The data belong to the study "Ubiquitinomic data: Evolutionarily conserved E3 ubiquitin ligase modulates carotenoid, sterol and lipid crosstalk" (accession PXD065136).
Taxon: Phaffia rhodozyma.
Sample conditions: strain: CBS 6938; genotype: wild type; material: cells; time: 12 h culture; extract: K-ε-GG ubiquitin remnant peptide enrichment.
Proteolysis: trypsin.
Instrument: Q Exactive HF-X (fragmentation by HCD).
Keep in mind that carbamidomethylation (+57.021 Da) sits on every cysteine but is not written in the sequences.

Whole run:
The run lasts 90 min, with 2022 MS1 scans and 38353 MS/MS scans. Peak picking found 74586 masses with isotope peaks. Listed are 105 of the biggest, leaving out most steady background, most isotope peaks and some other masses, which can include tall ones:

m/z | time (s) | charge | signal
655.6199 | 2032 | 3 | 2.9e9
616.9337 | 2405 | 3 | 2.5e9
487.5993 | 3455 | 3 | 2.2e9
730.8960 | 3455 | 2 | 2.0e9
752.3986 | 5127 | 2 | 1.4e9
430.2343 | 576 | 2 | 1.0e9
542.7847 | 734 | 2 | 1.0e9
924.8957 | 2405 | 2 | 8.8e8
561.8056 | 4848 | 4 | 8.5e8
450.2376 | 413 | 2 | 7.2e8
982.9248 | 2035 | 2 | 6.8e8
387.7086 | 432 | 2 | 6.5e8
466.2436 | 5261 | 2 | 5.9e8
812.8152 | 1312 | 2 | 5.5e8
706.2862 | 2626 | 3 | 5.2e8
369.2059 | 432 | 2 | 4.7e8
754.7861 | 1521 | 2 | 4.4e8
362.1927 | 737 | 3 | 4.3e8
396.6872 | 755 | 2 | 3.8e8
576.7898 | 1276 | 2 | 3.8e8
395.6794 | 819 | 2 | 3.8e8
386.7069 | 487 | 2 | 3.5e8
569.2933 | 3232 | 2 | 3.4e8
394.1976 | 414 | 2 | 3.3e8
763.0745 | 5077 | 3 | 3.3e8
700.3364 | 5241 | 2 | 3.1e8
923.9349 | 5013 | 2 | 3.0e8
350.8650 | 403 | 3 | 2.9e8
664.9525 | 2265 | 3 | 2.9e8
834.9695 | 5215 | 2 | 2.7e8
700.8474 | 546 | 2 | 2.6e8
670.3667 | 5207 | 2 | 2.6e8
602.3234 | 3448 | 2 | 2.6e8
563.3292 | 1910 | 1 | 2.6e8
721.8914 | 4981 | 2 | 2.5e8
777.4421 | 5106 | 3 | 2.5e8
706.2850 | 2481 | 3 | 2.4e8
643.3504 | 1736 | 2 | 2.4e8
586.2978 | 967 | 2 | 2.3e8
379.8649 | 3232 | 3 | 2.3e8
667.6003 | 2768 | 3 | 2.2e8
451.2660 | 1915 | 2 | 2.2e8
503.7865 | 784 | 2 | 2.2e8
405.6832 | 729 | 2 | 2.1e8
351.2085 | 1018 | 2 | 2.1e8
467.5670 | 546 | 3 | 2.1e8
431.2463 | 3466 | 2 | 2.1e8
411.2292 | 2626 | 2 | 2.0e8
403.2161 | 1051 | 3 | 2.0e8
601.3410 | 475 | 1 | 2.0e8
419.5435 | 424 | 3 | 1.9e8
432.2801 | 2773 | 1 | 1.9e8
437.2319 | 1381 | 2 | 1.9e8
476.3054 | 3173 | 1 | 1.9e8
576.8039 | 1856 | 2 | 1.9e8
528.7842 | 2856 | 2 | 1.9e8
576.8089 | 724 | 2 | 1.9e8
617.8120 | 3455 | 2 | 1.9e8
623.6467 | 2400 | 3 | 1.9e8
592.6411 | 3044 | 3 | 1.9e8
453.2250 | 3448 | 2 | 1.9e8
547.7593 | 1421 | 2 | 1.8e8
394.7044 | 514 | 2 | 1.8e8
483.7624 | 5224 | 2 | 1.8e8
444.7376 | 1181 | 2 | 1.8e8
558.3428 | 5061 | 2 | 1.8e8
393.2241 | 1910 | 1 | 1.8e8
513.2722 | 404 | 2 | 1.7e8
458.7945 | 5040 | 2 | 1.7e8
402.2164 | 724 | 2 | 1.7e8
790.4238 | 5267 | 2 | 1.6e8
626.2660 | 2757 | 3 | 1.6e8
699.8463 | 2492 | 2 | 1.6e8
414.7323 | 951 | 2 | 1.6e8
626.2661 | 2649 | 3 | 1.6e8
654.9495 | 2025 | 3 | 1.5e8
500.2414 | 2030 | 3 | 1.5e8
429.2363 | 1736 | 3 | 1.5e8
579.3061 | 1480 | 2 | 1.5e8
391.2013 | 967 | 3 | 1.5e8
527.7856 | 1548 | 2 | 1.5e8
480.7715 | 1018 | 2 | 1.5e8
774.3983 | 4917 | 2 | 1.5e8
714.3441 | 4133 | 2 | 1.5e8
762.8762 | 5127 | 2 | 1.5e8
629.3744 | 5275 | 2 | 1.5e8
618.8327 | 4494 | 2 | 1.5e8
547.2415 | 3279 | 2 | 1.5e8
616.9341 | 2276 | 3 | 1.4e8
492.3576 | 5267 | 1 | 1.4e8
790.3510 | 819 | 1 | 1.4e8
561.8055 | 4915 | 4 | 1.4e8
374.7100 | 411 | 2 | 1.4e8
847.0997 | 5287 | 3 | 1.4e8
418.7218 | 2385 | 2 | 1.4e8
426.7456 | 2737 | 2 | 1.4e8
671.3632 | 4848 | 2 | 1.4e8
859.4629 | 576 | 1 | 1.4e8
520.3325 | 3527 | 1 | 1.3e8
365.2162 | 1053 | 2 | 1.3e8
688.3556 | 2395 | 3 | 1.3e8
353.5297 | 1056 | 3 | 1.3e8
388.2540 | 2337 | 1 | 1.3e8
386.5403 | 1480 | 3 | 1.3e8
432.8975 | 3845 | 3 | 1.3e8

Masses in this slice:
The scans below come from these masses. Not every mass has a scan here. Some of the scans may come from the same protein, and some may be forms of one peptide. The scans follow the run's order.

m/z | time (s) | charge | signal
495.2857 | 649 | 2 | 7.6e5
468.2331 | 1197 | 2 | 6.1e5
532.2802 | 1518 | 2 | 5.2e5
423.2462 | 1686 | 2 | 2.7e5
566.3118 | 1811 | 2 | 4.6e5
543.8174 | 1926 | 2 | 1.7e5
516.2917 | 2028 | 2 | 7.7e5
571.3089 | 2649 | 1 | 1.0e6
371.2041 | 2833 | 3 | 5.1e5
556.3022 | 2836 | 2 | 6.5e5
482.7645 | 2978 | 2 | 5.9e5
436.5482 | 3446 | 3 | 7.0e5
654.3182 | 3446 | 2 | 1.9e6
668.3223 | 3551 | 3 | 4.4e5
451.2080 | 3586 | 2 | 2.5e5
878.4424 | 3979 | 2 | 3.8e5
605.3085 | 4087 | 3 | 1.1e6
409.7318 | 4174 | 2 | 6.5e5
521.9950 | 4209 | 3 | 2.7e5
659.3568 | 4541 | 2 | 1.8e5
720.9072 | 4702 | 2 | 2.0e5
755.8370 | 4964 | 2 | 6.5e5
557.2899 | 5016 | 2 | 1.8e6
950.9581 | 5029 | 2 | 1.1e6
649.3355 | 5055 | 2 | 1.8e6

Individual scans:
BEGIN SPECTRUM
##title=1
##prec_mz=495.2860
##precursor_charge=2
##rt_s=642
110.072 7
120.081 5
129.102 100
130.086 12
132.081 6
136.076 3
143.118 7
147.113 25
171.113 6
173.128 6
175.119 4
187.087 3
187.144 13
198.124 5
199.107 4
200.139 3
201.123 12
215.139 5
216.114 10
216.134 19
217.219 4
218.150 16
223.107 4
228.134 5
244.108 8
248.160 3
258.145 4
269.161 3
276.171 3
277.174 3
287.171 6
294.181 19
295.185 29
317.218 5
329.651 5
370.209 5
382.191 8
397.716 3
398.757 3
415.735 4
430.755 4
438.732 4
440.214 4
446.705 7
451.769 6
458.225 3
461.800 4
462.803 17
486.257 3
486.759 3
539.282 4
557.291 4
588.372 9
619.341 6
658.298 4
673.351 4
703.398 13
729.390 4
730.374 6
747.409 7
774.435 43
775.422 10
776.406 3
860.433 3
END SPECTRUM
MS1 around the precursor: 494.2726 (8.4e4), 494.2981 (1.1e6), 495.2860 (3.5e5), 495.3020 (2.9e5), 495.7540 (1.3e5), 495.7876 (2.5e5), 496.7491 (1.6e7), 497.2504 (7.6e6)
Assignments:
y_1 +K: 147.113
y_2 +A: 218.150
y_3 +V: 317.218
y_6 +GTL: 588.372
y_7 +D: 703.398
y_8 +A: 774.435
y_9++ +K: 451.769
b_2 +SK: 216.134
b_3 +A: 287.171
b_7: 673.351
y_1-H2O: 129.102
y_1-NH3: 130.086
y_2-H2O: 200.139
y_2-NH3: 201.123
b_2-H2O: 198.124
b_2-NH3: 199.107
b_3-H2O: 269.161
Suggested sequence: SKADGTLVAK - firm
Source protein: Altered inheritance of mitochondria protein 41 (AIM41, A0A0F7SRJ7, Phaffia rhodozyma)

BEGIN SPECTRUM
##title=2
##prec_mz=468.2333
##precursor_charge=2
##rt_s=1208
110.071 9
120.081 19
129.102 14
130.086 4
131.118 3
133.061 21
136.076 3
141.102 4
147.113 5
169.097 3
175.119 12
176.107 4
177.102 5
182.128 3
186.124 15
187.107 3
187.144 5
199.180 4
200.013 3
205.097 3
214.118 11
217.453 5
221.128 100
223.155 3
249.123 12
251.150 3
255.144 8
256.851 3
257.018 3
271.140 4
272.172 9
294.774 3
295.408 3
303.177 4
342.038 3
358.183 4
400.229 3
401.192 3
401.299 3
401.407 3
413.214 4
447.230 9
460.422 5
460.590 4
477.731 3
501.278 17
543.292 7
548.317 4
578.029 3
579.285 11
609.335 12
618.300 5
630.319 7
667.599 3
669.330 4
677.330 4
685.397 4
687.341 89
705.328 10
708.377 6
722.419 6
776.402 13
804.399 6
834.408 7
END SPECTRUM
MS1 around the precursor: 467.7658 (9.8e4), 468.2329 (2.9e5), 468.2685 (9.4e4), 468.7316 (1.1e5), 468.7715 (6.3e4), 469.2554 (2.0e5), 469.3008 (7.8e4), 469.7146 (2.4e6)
Assignments:
y_1 +R: 175.119
y_2 +P: 272.172
y_3 +Q: 400.229
y_4 +T: 501.278
y_5 +E: 630.319
y_6 +G: 687.341
y_7 +F: 834.408
b_2 +TF: 249.123
y_2-NH3: 255.144
y_6-H2O: 669.330
a_2: 221.128
internal FG-CO: 177.102
internal FG: 205.097
immonium F: 120.081
Suggested sequence: TFGETQPR - firm
Source protein: CDP-diacylglycerol--glycerol-3-phosphate 3-phosphatidyltransferase (A0A0F7SRG0, Phaffia rhodozyma)

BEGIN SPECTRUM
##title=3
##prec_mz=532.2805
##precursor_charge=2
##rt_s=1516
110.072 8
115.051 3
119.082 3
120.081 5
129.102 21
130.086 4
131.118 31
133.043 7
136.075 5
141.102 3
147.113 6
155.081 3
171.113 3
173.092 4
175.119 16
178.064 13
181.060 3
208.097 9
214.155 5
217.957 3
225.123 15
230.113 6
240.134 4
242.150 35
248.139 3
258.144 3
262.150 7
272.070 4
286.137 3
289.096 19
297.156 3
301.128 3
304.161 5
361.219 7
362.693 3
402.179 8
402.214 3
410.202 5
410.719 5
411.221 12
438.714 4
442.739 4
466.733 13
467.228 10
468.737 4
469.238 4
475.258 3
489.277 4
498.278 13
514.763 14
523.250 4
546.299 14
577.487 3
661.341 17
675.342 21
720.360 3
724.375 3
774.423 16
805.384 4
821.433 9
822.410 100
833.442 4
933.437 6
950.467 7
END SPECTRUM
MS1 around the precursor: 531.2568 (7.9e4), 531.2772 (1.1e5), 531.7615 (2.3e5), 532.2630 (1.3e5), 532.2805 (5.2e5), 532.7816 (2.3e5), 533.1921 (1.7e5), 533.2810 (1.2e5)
Assignments:
y_1 +R: 175.119
y_2 +E: 304.161
y_3 +K(gg): 546.299
y_4 +E: 675.342
y_5 +F: 822.410
y_6 +Q: 950.467
b_2 +LQ: 242.150
y_5-NH3: 805.384
y_6-NH3: 933.437
y_6-H2O++: 466.733
y_6-NH3++: 467.228
b_2-NH3: 225.123
a_2: 214.155
a_3: 361.219
immonium F: 120.081
Suggested sequence: LQFEK(gg)ER - firm
Source protein: Mitochondrial fission 1 protein (A0A0F7SKD5, Phaffia rhodozyma)
Probably mixed in: CQLYHVSR, 2+, precursor 531.76. Ions: y_2 262.150, b_2 289.096, b_3 402.179, y_4 498.278, y_5 661.341, y_6 774.423

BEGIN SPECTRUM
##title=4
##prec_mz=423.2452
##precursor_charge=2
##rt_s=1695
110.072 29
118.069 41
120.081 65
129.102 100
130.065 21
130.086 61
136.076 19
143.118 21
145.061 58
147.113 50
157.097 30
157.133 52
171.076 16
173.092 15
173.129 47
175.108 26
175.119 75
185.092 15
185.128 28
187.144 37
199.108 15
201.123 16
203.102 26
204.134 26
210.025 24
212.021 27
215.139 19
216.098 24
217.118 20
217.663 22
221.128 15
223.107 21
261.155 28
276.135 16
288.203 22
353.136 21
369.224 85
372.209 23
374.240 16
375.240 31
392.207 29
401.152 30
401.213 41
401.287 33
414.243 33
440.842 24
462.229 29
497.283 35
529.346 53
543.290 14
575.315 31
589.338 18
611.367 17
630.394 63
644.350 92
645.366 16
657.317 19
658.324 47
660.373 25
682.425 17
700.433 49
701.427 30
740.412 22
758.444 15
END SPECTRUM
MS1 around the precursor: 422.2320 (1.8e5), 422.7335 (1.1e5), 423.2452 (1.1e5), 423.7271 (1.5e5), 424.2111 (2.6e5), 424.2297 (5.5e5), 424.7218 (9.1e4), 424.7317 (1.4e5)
Assignments:
y_1 +R: 175.119
y_2 +L: 288.203
y_3 +I: 401.287
y_4 +Q: 529.346
y_5 +T: 630.394
y_6 +A: 701.427
y_7 +G: 758.444
b_2 +SG: 145.061
b_3 +A: 216.098
parent-H2O++: 414.243
Suggested sequence: SGATQILR - firm
Source protein: Nucleoporin protein Ndc1-Nup (A0A0F7SHZ0, Phaffia rhodozyma)

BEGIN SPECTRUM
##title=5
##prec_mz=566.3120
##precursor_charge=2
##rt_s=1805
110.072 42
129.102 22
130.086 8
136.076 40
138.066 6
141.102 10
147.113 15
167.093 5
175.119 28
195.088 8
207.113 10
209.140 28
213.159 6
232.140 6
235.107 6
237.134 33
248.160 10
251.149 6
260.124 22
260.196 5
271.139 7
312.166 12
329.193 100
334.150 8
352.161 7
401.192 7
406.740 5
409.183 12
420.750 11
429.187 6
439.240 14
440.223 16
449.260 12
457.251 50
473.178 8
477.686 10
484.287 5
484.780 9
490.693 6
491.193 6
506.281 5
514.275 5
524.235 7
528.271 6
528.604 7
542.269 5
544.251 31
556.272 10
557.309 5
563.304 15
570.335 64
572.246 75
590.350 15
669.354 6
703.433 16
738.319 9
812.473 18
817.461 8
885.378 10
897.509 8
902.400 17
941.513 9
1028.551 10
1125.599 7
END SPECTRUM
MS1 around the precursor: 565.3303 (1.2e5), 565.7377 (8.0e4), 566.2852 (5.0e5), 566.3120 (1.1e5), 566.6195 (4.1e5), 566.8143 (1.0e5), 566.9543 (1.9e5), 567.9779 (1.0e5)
Assignments:
y_1 +K: 147.113
y_2 +T: 248.160
y_5 +TIQ: 590.350
y_6 +L: 703.433
y_7++ +H: 420.750
y_8 +G: 897.509
y_8++: 449.260
y_9++ +A: 484.780
b_2 +YA: 235.107
b_4 +GH: 429.187
b_5 +L: 542.269
y_1-H2O: 129.102
y_1-NH3: 130.086
a_2: 207.113
a_4: 401.192
a_5: 514.275
parent-H2O++: 557.309
immonium H: 110.072
immonium Y: 136.076
Suggested sequence: YAGHLTIQTK - firm
Source protein: Mitochondrial fission 1 protein (A0A0F7SKD5, Phaffia rhodozyma)

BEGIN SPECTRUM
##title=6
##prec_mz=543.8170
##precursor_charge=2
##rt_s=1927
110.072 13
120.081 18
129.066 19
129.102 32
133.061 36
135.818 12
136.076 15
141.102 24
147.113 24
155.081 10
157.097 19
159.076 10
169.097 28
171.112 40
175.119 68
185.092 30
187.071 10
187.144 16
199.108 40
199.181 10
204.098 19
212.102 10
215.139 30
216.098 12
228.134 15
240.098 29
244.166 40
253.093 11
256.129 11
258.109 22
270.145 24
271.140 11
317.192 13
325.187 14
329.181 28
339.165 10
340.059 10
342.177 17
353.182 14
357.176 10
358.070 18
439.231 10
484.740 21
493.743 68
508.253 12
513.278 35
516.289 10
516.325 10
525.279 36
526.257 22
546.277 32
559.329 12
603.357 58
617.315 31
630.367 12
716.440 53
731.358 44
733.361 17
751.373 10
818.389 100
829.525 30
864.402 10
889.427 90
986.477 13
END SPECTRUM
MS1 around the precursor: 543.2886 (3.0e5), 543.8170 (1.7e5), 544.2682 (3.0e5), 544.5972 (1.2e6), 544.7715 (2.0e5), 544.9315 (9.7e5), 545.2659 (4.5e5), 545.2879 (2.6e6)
Assignments:
y_1 +R: 175.119
y_3 +K(gg)V: 516.325
y_4 +S: 603.357
y_5 +L: 716.440
y_6 +I: 829.525
b_2 +EQ: 258.109
b_2-H2O: 240.098
b_3-H2O: 353.182
Suggested sequence: EQILSK(gg)VR - firm
Source protein: Ribosome assembly protein 1 (A0A0F7SIE8, Phaffia rhodozyma)

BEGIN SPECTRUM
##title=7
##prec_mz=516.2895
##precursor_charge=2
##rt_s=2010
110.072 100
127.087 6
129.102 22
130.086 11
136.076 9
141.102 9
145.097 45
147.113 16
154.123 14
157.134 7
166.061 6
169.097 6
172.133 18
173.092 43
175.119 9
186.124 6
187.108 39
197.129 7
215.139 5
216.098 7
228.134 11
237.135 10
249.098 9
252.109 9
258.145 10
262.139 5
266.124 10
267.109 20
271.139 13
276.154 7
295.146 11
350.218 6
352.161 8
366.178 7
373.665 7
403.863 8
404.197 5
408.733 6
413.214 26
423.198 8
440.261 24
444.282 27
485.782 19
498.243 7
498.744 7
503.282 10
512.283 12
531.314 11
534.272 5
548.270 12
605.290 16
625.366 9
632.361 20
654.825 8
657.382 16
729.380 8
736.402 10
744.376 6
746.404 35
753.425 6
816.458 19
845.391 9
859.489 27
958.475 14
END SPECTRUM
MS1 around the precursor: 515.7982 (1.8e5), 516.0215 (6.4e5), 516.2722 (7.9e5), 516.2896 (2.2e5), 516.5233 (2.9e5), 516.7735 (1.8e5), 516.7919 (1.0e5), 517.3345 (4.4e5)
Assignments:
y_1 +K: 147.113
y_4 +PSL: 444.282
y_5 +S: 531.314
y_6 +T: 632.361
y_7 +N: 746.404
y_8 +L: 859.489
b_2 +TA: 173.092
y_1-H2O: 129.102
y_1-NH3: 130.086
y_7-NH3: 729.380
a_2: 145.097
Suggested sequence: TALNTSPSLK - firm
Source protein: CDP-diacylglycerol--glycerol-3-phosphate 3-phosphatidyltransferase (A0A0F7SRG0, Phaffia rhodozyma)
Probably mixed in: DVHQHEVIHNVQLVHEK, 4+, precursor 516.02. Ions: y_2 276.154, b_3 352.161, y_3 413.214, y_4 512.283, y_5 625.366, y_6 753.425, b_7 845.391, b_8 958.475

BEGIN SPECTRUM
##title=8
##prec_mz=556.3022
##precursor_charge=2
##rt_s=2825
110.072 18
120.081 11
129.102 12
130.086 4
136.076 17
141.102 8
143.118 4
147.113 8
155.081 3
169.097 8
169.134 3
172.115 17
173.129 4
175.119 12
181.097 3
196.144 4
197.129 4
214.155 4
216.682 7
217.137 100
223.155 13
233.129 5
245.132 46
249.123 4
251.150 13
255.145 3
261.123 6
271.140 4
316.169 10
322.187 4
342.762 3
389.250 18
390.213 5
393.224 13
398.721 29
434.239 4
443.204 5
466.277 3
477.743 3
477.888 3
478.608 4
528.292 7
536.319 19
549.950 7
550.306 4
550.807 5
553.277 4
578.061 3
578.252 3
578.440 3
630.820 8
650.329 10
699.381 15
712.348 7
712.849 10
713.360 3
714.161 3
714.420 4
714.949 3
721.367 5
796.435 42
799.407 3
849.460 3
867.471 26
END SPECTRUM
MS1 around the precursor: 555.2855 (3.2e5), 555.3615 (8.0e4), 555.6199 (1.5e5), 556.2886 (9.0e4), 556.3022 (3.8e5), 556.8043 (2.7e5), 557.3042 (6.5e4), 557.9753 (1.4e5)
Assignments:
y_1 +K: 147.113
y_2 +K(gg): 389.250
y_3 +F: 536.319
y_4 +Y: 699.381
y_5 +P: 796.435
y_5++: 398.721
y_6 +A: 867.471
y_6++: 434.239
b_2 +MI: 245.132
b_3 +A: 316.169
y_1-H2O: 129.102
y_1-NH3: 130.086
a_2: 217.137
internal AP-CO: 141.102
internal AP: 169.097
internal PY-CO: 233.129
internal PY: 261.123
internal FK(gg): 390.213
internal YFK(gg): 553.277
internal PYFK(gg): 650.329
immonium F: 120.081
immonium Y: 136.076
Suggested sequence: MIAPYFK(gg)K - firm
Source protein: Thioredoxin (A0A0F7SKY2, Phaffia rhodozyma)

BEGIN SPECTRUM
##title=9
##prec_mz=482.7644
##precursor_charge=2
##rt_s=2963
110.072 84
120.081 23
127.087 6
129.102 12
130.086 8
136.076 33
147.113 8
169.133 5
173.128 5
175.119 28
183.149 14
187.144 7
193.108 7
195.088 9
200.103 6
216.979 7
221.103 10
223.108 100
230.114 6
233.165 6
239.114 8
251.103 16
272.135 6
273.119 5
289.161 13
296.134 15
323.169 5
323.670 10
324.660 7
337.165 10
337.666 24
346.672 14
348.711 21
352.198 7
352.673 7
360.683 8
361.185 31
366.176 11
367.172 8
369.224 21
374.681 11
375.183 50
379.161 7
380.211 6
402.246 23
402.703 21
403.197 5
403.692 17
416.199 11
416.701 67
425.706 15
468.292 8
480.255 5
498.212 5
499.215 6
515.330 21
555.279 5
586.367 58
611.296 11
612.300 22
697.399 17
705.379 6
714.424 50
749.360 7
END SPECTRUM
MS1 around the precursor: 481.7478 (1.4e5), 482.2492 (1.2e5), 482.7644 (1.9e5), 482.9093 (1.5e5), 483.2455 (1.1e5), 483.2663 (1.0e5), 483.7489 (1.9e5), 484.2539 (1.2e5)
Assignments:
y_1 +R: 175.119
y_2 +N: 289.161
y_3 +L: 402.246
y_4 +L: 515.330
y_5 +A: 586.367
y_6 +Q: 714.424
b_2 +SY: 251.103
b_3 +Q: 379.161
y_2-NH3: 272.135
y_6-NH3: 697.399
a_2: 223.108
immonium Y: 136.076
Suggested sequence: SYQALLNR - firm
Source protein: Nucleoporin protein Ndc1-Nup (A0A0F7SHZ0, Phaffia rhodozyma)

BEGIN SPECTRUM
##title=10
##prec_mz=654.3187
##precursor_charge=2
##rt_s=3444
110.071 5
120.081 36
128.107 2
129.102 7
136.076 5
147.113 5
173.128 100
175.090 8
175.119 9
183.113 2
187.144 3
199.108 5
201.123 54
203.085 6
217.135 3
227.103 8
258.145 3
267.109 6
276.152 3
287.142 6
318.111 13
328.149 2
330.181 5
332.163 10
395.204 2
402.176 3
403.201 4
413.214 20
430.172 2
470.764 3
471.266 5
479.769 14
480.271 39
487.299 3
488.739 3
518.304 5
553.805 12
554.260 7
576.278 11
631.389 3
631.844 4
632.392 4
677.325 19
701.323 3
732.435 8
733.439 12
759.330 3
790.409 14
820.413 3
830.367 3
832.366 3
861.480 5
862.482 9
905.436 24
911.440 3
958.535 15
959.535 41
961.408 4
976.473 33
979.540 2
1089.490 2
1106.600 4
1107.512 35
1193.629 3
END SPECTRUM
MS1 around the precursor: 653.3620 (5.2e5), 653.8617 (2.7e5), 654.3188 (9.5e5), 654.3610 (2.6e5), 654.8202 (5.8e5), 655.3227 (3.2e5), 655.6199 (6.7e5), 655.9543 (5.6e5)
Assignments:
y_1 +K: 147.113
y_2 +E: 276.152
y_3 +H: 413.214
y_4 +Y: 576.278
y_5 +T: 677.325
y_6 +I: 790.409
y_7 +D: 905.436
y_8 +A: 976.473
y_8++: 488.739
y_9 +M: 1107.512
y_9++: 554.260
b_2 +SI: 201.123
b_3 +M: 332.163
b_4 +A: 403.201
y_1-H2O: 129.102
y_2-H2O: 258.145
y_3-H2O: 395.204
b_2-H2O: 183.113
a_2: 173.128
internal MA-CO: 175.090
internal MA: 203.085
internal HE: 267.109
internal MAD: 318.111
internal TYH: 402.176
internal YHE: 430.172
immonium H: 110.071
immonium Y: 136.076
Suggested sequence: SIMADITYHEK - firm
Source protein: Altered inheritance of mitochondria protein 41 (AIM41, A0A0F7SRJ7, Phaffia rhodozyma)

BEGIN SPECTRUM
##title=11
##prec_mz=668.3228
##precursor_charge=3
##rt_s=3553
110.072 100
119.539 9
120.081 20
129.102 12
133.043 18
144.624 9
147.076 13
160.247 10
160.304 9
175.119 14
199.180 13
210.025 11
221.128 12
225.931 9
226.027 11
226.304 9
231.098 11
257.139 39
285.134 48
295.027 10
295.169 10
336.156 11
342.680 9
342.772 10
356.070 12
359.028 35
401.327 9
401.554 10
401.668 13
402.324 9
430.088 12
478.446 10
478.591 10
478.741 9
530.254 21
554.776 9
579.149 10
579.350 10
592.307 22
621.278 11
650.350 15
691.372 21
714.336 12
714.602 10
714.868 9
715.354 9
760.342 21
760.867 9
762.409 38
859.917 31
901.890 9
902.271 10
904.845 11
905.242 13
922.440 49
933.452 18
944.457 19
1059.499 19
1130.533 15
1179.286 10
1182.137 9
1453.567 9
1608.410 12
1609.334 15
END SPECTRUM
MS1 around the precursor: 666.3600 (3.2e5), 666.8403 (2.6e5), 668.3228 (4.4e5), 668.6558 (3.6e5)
Assignments:
y_1 +R: 175.119
y_5: 592.307
y_6 +V: 691.372
y_7 +A: 762.409
y_8 +C: 922.440
y_9 +H: 1059.499
y_9++: 530.254
y_10 +A: 1130.533
y_15++: 859.917
y_16++ +F: 933.452
b_2 +HF: 285.134
b_6: 760.342
b_8 +IA: 944.457
b_10++ +HC: 621.278
a_2: 257.139
immonium H: 110.072
immonium F: 120.081
immonium C(cam): 133.043
Suggested sequence: HFAQFEIAHCAVTSTQR - firm
Source protein: Nucleoporin protein Ndc1-Nup (A0A0F7SHZ0, Phaffia rhodozyma)

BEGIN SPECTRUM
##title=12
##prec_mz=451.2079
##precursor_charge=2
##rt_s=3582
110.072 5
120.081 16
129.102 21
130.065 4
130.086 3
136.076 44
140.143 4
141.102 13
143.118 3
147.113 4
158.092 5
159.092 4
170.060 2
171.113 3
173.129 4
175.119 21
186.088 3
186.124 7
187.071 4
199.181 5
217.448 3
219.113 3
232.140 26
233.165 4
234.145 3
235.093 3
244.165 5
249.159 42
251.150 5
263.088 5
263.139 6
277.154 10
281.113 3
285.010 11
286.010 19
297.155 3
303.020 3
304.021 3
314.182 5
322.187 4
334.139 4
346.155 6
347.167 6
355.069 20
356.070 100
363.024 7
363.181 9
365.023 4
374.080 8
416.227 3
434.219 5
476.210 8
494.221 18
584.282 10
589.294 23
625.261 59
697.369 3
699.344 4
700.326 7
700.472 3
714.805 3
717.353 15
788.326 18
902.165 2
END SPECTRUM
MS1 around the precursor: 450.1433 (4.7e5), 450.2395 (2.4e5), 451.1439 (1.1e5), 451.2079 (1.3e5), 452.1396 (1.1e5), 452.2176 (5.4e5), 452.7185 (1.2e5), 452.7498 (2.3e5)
Assignments:
y_1 +R: 175.119
y_2 +G: 232.140
y_3 +M: 363.181
y_4 +M: 494.221
y_5 +M: 625.261
y_6 +Y: 788.326
b_2 +LY: 277.154
y_1-NH3: 158.092
y_3-NH3: 346.155
y_4-H2O: 476.210
a_2: 249.159
immonium Y: 136.076
Suggested sequence: LYMMMGR - firm
Source protein: Ribosome assembly protein 1 (A0A0F7SIE8, Phaffia rhodozyma)

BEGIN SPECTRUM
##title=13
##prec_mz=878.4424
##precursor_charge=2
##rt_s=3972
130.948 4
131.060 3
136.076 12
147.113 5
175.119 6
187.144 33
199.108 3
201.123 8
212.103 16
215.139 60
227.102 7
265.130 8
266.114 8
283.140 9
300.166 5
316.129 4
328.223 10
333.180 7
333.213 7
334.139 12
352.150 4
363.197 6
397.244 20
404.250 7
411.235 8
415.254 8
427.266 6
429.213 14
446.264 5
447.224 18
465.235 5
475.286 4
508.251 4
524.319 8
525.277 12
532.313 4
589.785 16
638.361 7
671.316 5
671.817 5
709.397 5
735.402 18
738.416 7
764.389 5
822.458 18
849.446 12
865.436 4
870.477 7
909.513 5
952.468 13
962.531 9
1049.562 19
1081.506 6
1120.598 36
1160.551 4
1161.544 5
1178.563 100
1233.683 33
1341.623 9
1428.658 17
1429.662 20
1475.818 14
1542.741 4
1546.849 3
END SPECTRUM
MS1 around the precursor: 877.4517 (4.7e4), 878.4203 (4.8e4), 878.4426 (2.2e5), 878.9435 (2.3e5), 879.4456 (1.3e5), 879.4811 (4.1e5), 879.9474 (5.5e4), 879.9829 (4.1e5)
Assignments:
y_1 +R: 175.119
y_3 +ST: 363.197
y_7: 764.389
y_8 +T: 865.436
y_9 +S: 952.468
y_10 +E: 1081.506
y_11 +P: 1178.563
y_11++: 589.785
y_12 +Y: 1341.623
y_12++: 671.316
y_13 +S: 1428.658
b_2 +TL: 215.139
b_3 +I: 328.223
b_4 +S: 415.254
y_11-H2O: 1160.551
y_11-NH3: 1161.544
b_4-H2O: 397.244
a_2: 187.144
internal PE-CO: 199.108
internal IS: 201.123
internal PE: 227.102
immonium Y: 136.076
y_12++ 13C: 671.817
y_13 13C: 1429.662
Suggested sequence: TLISYPESTSNSLSTR - firm
Source protein: Nucleoporin protein Ndc1-Nup (A0A0F7SHZ0, Phaffia rhodozyma)

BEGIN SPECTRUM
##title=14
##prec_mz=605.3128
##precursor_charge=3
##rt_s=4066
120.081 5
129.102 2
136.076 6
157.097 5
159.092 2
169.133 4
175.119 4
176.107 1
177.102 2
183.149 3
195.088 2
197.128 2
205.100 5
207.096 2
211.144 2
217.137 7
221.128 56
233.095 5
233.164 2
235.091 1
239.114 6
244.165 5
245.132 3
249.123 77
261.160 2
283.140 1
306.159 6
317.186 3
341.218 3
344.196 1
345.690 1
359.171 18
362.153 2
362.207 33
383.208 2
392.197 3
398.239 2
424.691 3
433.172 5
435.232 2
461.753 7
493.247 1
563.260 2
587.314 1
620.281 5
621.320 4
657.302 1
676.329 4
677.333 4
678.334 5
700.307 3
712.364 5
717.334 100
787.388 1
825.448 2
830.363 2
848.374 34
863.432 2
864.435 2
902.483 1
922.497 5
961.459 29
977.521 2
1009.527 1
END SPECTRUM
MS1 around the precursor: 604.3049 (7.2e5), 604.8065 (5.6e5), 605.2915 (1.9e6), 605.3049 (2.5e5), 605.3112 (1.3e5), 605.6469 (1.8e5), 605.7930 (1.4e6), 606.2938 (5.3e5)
Assignments:
y_2 +PK: 244.165
y_3 +P: 341.218
y_4 +G: 398.239
y_7 +DQA: 712.364
y_8 +L: 825.448
y_9 +P: 922.497
y_9++: 461.753
y_10 +S: 1009.527
b_2 +TH: 239.114
b_4 +PV: 435.232
b_5 +W: 621.320
y_1-H2O: 129.102
b_7-H2O: 787.388
immonium W: 159.092
Suggested sequence: THPVWPSSPLDQAGPPK - good
Source protein: Uncharacterized protein (A0A0F7SM78, Phaffia rhodozyma)
Probably mixed in: TFIMPGQEMR, 2+, precursor 605.29. Ions: y_1 175.119, b_2 249.123, y_2 306.159, b_3 362.207, b_4 493.247, y_4 563.260, y_5 620.281, y_6 717.334, y_7 848.374, y_8 961.459

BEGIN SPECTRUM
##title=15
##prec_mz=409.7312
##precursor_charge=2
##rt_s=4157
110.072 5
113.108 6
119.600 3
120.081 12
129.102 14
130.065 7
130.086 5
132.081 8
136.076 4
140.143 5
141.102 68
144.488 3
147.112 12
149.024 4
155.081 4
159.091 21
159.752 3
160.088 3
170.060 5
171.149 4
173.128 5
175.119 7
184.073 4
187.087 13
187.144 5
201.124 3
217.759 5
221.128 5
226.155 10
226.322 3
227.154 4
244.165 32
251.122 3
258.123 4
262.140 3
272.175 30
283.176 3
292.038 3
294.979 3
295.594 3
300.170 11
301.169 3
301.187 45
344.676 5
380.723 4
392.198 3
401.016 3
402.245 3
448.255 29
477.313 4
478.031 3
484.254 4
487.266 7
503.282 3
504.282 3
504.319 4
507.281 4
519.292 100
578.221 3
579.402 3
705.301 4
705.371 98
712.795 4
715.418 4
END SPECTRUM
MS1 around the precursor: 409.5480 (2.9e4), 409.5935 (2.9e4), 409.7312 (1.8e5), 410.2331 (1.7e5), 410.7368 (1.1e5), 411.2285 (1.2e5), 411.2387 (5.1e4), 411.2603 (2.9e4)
Assignments:
y_1 +K: 147.112
y_2 +P: 244.165
y_3 +G: 301.187
y_4 +F: 448.255
y_5 +A: 519.292
y_6 +W: 705.371
b_2 +IW: 300.170
y_1-H2O: 129.102
y_1-NH3: 130.086
y_2-H2O: 226.155
y_3-H2O: 283.176
y_6-NH3++: 344.676
a_2: 272.175
internal GP: 155.081
internal WA: 258.123
immonium F: 120.081
immonium W: 159.091
Suggested sequence: IWAFGPK - firm
Source protein: Ribosome assembly protein 1 (A0A0F7SIE8, Phaffia rhodozyma)

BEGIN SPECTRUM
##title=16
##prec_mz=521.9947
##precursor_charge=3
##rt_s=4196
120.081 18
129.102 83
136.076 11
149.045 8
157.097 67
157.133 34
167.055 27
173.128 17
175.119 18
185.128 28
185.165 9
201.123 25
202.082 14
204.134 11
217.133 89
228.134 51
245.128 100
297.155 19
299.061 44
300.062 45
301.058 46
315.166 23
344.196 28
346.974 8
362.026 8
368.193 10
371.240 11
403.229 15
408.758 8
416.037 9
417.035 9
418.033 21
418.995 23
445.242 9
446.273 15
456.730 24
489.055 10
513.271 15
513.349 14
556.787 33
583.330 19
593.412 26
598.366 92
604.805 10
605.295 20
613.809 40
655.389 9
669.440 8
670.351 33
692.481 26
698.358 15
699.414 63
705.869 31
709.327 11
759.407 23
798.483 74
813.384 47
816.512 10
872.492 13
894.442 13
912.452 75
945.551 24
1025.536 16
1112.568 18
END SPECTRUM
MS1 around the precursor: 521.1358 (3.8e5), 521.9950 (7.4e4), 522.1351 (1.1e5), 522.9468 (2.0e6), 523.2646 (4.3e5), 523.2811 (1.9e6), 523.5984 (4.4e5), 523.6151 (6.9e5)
Assignments:
y_1 +R: 175.119
y_3 +LD: 403.229
y_5 +NK(gg): 759.407
y_6 +I: 872.492
b_5: 593.412
b_6 +V: 692.481
Suggested sequence: LRPILVINK(gg)LDR - good
Source protein: Ribosome assembly protein 1 (A0A0F7SIE8, Phaffia rhodozyma)

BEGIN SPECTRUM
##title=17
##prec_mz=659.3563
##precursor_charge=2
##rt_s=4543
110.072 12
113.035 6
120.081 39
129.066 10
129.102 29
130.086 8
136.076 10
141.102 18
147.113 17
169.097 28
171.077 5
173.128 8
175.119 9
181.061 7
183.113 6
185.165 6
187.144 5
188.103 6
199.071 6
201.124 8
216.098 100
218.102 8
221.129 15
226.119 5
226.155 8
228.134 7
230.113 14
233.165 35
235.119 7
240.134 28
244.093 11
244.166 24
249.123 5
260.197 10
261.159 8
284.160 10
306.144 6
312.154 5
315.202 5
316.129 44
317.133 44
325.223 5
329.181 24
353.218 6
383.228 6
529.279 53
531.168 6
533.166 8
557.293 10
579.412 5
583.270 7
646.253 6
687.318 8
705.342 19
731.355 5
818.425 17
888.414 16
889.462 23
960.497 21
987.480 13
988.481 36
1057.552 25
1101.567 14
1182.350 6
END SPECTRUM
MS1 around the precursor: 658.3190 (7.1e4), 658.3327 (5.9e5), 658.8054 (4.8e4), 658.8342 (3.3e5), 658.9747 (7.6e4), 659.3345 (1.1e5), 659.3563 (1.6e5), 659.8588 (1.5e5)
Assignments:
y_1 +K: 147.113
y_2 +I: 260.197
y_6: 705.342
y_7 +L: 818.425
y_8 +A: 889.462
y_9 +A: 960.497
y_10 +P: 1057.552
y_10++: 529.279
b_2 +FL: 261.159
y_1-H2O: 129.102
y_1-NH3: 130.086
a_2: 233.165
internal PAA: 240.134
internal LPAA: 353.218
immonium F: 120.081
Suggested sequence: FLPAALSNDEIK - firm
Source protein: Altered inheritance of mitochondria protein 41 (AIM41, A0A0F7SRJ7, Phaffia rhodozyma)

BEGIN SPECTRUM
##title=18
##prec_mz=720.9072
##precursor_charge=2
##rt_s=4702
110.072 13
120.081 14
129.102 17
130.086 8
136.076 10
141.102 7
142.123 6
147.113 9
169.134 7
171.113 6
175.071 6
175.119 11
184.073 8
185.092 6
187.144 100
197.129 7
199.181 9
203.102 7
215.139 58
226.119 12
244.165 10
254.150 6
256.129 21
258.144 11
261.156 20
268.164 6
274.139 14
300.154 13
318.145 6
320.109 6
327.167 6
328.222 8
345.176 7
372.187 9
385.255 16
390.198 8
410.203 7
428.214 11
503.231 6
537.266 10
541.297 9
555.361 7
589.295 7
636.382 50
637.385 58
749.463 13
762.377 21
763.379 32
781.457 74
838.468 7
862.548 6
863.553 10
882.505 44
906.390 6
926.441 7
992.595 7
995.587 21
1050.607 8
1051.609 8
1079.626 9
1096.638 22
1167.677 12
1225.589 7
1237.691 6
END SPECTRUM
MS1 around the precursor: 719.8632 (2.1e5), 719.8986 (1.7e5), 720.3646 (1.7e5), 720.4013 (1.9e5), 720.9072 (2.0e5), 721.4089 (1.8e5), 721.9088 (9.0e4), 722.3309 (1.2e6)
Assignments:
y_1 +R: 175.119
y_3 +PL: 385.255
y_5 +GI: 555.361
y_7 +PE: 781.457
y_8 +T: 882.505
y_9 +L: 995.587
y_10 +T: 1096.638
y_11 +A: 1167.677
b_2 +SS: 175.071
b_3 +V: 274.139
b_4 +A: 345.176
b_3-H2O: 256.129
b_4-H2O: 327.167
b_5-H2O: 428.214
b_6-H2O: 541.297
internal SVA: 258.144
internal GIP: 268.164
internal EGI: 300.154
Suggested sequence: SSVATLTPEGIPLR - firm
Source protein: Ribosome assembly protein 1 (A0A0F7SIE8, Phaffia rhodozyma)

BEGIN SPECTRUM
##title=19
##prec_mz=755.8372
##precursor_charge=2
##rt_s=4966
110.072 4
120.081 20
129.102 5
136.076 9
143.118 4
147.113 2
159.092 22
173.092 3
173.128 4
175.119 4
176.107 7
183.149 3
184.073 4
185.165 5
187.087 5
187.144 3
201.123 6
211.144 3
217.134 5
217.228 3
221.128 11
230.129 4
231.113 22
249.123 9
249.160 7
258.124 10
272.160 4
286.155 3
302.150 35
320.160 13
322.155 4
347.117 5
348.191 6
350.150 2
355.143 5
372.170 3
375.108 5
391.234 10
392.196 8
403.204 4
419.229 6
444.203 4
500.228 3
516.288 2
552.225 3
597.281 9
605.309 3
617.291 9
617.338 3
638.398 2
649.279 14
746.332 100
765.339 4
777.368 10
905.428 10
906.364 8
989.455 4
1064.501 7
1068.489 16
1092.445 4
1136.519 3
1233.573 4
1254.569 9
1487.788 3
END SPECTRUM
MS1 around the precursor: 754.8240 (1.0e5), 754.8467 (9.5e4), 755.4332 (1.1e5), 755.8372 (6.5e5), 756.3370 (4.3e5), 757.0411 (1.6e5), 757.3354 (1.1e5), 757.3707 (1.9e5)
Assignments:
y_2 +K(gg)M: 392.196
y_3 +C: 552.225
y_4 +P: 649.279
y_5 +P: 746.332
y_6 +C: 906.364
y_7 +W: 1092.445
b_2 +FT: 249.123
b_3 +A: 320.160
b_4 +V: 419.229
b_5 +W: 605.309
b_6 +C: 765.339
b_2-H2O: 231.113
b_3-H2O: 302.150
a_2: 221.128
a_4: 391.234
internal TA: 173.092
internal TAV: 272.160
internal VW: 286.155
internal WC: 347.117
internal CPP: 355.143
internal PCK(gg): 500.228
internal PPCK(gg): 597.281
immonium F: 120.081
immonium W: 159.092
Suggested sequence: FTAVWCPPCK(gg)M - firm
Source protein: Thioredoxin (A0A0F7SKY2, Phaffia rhodozyma)

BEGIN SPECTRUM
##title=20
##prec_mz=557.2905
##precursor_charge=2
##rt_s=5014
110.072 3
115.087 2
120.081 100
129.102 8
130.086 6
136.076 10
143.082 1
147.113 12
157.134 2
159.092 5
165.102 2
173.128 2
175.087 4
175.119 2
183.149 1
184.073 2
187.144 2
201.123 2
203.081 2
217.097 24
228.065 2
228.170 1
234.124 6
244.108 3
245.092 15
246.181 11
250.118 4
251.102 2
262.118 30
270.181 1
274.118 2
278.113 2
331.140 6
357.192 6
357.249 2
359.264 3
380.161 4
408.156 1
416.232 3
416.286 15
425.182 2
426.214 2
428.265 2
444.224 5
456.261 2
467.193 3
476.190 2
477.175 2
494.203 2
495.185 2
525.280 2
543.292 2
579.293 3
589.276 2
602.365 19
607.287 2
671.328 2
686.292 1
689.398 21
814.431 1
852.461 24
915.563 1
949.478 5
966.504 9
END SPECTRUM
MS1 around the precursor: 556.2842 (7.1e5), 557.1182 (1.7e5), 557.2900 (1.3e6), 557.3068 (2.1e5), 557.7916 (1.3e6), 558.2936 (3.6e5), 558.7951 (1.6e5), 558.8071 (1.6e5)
Assignments:
y_1 +K: 147.113
y_2 +V: 246.181
y_3 +L: 359.264
y_4 +G: 416.286
y_5 +W: 602.365
y_6 +S: 689.398
y_7 +Y: 852.461
y_8 +N: 966.504
b_2 +FN: 262.118
b_3 +Y: 425.182
y_1-H2O: 129.102
y_1-NH3: 130.086
y_2-H2O: 228.170
y_8-NH3: 949.478
b_2-H2O: 244.108
b_2-NH3: 245.092
b_3-NH3: 408.156
b_4-H2O: 494.203
b_4-NH3: 495.185
a_2: 234.124
internal NY-CO: 250.118
internal YS: 251.102
internal GLV: 270.181
internal SW: 274.118
internal NY: 278.113
internal SWG: 331.140
internal WGL: 357.192
internal SWGL: 444.224
internal WGLV: 456.261
immonium F: 120.081
immonium Y: 136.076
immonium W: 159.092
Suggested sequence: FNYSWGLVK - firm
Source protein: Mitochondrial fission 1 protein (A0A0F7SKD5, Phaffia rhodozyma)

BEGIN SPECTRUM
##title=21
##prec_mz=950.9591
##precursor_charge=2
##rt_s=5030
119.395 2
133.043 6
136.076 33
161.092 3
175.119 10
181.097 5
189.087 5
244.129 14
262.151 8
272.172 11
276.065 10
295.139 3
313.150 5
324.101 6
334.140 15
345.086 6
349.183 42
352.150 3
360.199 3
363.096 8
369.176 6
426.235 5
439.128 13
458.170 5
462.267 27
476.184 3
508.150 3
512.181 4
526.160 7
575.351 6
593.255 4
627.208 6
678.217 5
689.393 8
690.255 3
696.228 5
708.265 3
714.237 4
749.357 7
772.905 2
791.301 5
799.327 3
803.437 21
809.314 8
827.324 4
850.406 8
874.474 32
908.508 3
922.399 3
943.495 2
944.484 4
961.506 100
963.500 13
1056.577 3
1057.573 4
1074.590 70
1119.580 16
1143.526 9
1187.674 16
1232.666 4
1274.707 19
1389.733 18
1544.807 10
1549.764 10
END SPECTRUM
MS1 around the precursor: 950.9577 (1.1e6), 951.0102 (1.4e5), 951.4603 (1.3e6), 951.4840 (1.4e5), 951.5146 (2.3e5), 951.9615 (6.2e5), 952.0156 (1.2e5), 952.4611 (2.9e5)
Assignments:
y_1 +R: 175.119
y_2 +S: 262.151
y_3 +S: 349.183
y_4 +I: 462.267
y_5 +I: 575.351
y_6 +N: 689.393
y_7 +N: 803.437
y_8 +A: 874.474
y_9 +S: 961.506
y_10 +L: 1074.590
y_11 +L: 1187.674
y_12 +S: 1274.707
y_13 +D: 1389.733
y_14 +C: 1549.764
b_2 +TS: 189.087
b_3 +Y: 352.150
b_4 +C: 512.181
b_5 +D: 627.208
b_6 +S: 714.237
b_7 +L: 827.324
y_9-H2O: 943.495
y_9-NH3: 944.484
y_10-H2O: 1056.577
y_10-NH3: 1057.573
b_3-H2O: 334.140
b_6-H2O: 696.228
b_7-H2O: 809.314
b_8-H2O: 922.399
a_2: 161.092
a_7: 799.327
internal CD: 276.065
internal YC: 324.101
internal CDS-H2O: 345.086
internal CDS: 363.096
internal YCD: 439.128
internal CDSL: 476.184
internal SYCD: 526.160
immonium C(cam): 133.043
immonium Y: 136.076
Suggested sequence: TSYCDSLLSANNIISSR - firm
Source protein: Ribosome assembly protein 1 (A0A0F7SIE8, Phaffia rhodozyma)

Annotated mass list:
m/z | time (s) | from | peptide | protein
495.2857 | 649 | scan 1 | SKADGTLVAK | AIM41
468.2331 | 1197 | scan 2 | TFGETQPR | CDP-diacylglycerol--glycerol-3-phosphate 3-phosphatidyltransferase (A0A0F7SRG0)
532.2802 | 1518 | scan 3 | LQFEK(gg)ER | Mitochondrial fission 1 protein (A0A0F7SKD5)
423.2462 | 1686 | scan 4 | SGATQILR | Nucleoporin protein Ndc1-Nup (A0A0F7SHZ0)
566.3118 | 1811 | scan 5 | YAGHLTIQTK | Mitochondrial fission 1 protein (A0A0F7SKD5)
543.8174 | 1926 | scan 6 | EQILSK(gg)VR | Ribosome assembly protein 1 (A0A0F7SIE8)
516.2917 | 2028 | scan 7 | TALNTSPSLK | CDP-diacylglycerol--glycerol-3-phosphate 3-phosphatidyltransferase (A0A0F7SRG0)
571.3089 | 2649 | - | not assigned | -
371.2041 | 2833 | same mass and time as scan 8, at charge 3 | MIAPYFK(gg)K | Thioredoxin (A0A0F7SKY2)
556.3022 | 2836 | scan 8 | MIAPYFK(gg)K | Thioredoxin (A0A0F7SKY2)
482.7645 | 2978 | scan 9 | SYQALLNR | Nucleoporin protein Ndc1-Nup (A0A0F7SHZ0)
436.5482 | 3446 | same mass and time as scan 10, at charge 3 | SIMADITYHEK | AIM41
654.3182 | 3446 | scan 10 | SIMADITYHEK | AIM41
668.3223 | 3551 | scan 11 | HFAQFEIAHCAVTSTQR | Nucleoporin protein Ndc1-Nup (A0A0F7SHZ0)
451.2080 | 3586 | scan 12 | LYMMMGR | Ribosome assembly protein 1 (A0A0F7SIE8)
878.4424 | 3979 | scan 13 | TLISYPESTSNSLSTR | Nucleoporin protein Ndc1-Nup (A0A0F7SHZ0)
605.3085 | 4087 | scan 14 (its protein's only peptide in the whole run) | THPVWPSSPLDQAGPPK | Uncharacterized protein (A0A0F7SM78) (rests on one peptide)
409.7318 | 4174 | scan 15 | IWAFGPK | Ribosome assembly protein 1 (A0A0F7SIE8)
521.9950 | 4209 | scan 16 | LRPILVINK(gg)LDR | Ribosome assembly protein 1 (A0A0F7SIE8)
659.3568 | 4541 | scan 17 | FLPAALSNDEIK | AIM41
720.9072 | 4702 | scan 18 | SSVATLTPEGIPLR | Ribosome assembly protein 1 (A0A0F7SIE8)
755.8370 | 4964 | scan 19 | FTAVWCPPCK(gg)M | Thioredoxin (A0A0F7SKY2)
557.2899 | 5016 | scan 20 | FNYSWGLVK | Mitochondrial fission 1 protein (A0A0F7SKD5)
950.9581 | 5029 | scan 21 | TSYCDSLLSANNIISSR | Ribosome assembly protein 1 (A0A0F7SIE8)
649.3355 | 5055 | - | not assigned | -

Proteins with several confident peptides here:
- Scans 1, 10 and 17: 3 peptides of Altered inheritance of mitochondria protein 41 (AIM41, A0A0F7SRJ7, Phaffia rhodozyma). These scans cover residues 53-63, 116-127 and 161-170 of its 179 residues.
- Scans 2 and 7: 2 peptides of CDP-diacylglycerol--glycerol-3-phosphate 3-phosphatidyltransferase (A0A0F7SRG0, Phaffia rhodozyma). These scans cover residues 73-80 and 132-141 of its 522 residues.
- Scans 3, 5 and 20: 3 peptides of Mitochondrial fission 1 protein (A0A0F7SKD5, Phaffia rhodozyma). These scans cover residues 25-50 of its 155 residues.
- Scans 4, 9, 11 and 13: 4 peptides of Nucleoporin protein Ndc1-Nup (A0A0F7SHZ0, Phaffia rhodozyma). These scans cover residues 11-18, 107-122, 334-350 and 379-386 of its 658 residues.
- Scans 6, 12, 15, 16, 18 and 21: 6 peptides of Ribosome assembly protein 1 (A0A0F7SIE8, Phaffia rhodozyma). These scans cover residues 26-42, 143-154, 497-510, 594-600, 861-867 and 1305-1312 of its 1728 residues.
- Scans 8 and 19: 2 peptides of Thioredoxin (A0A0F7SKY2, Phaffia rhodozyma). These scans cover residues 25-42 of its 115 residues.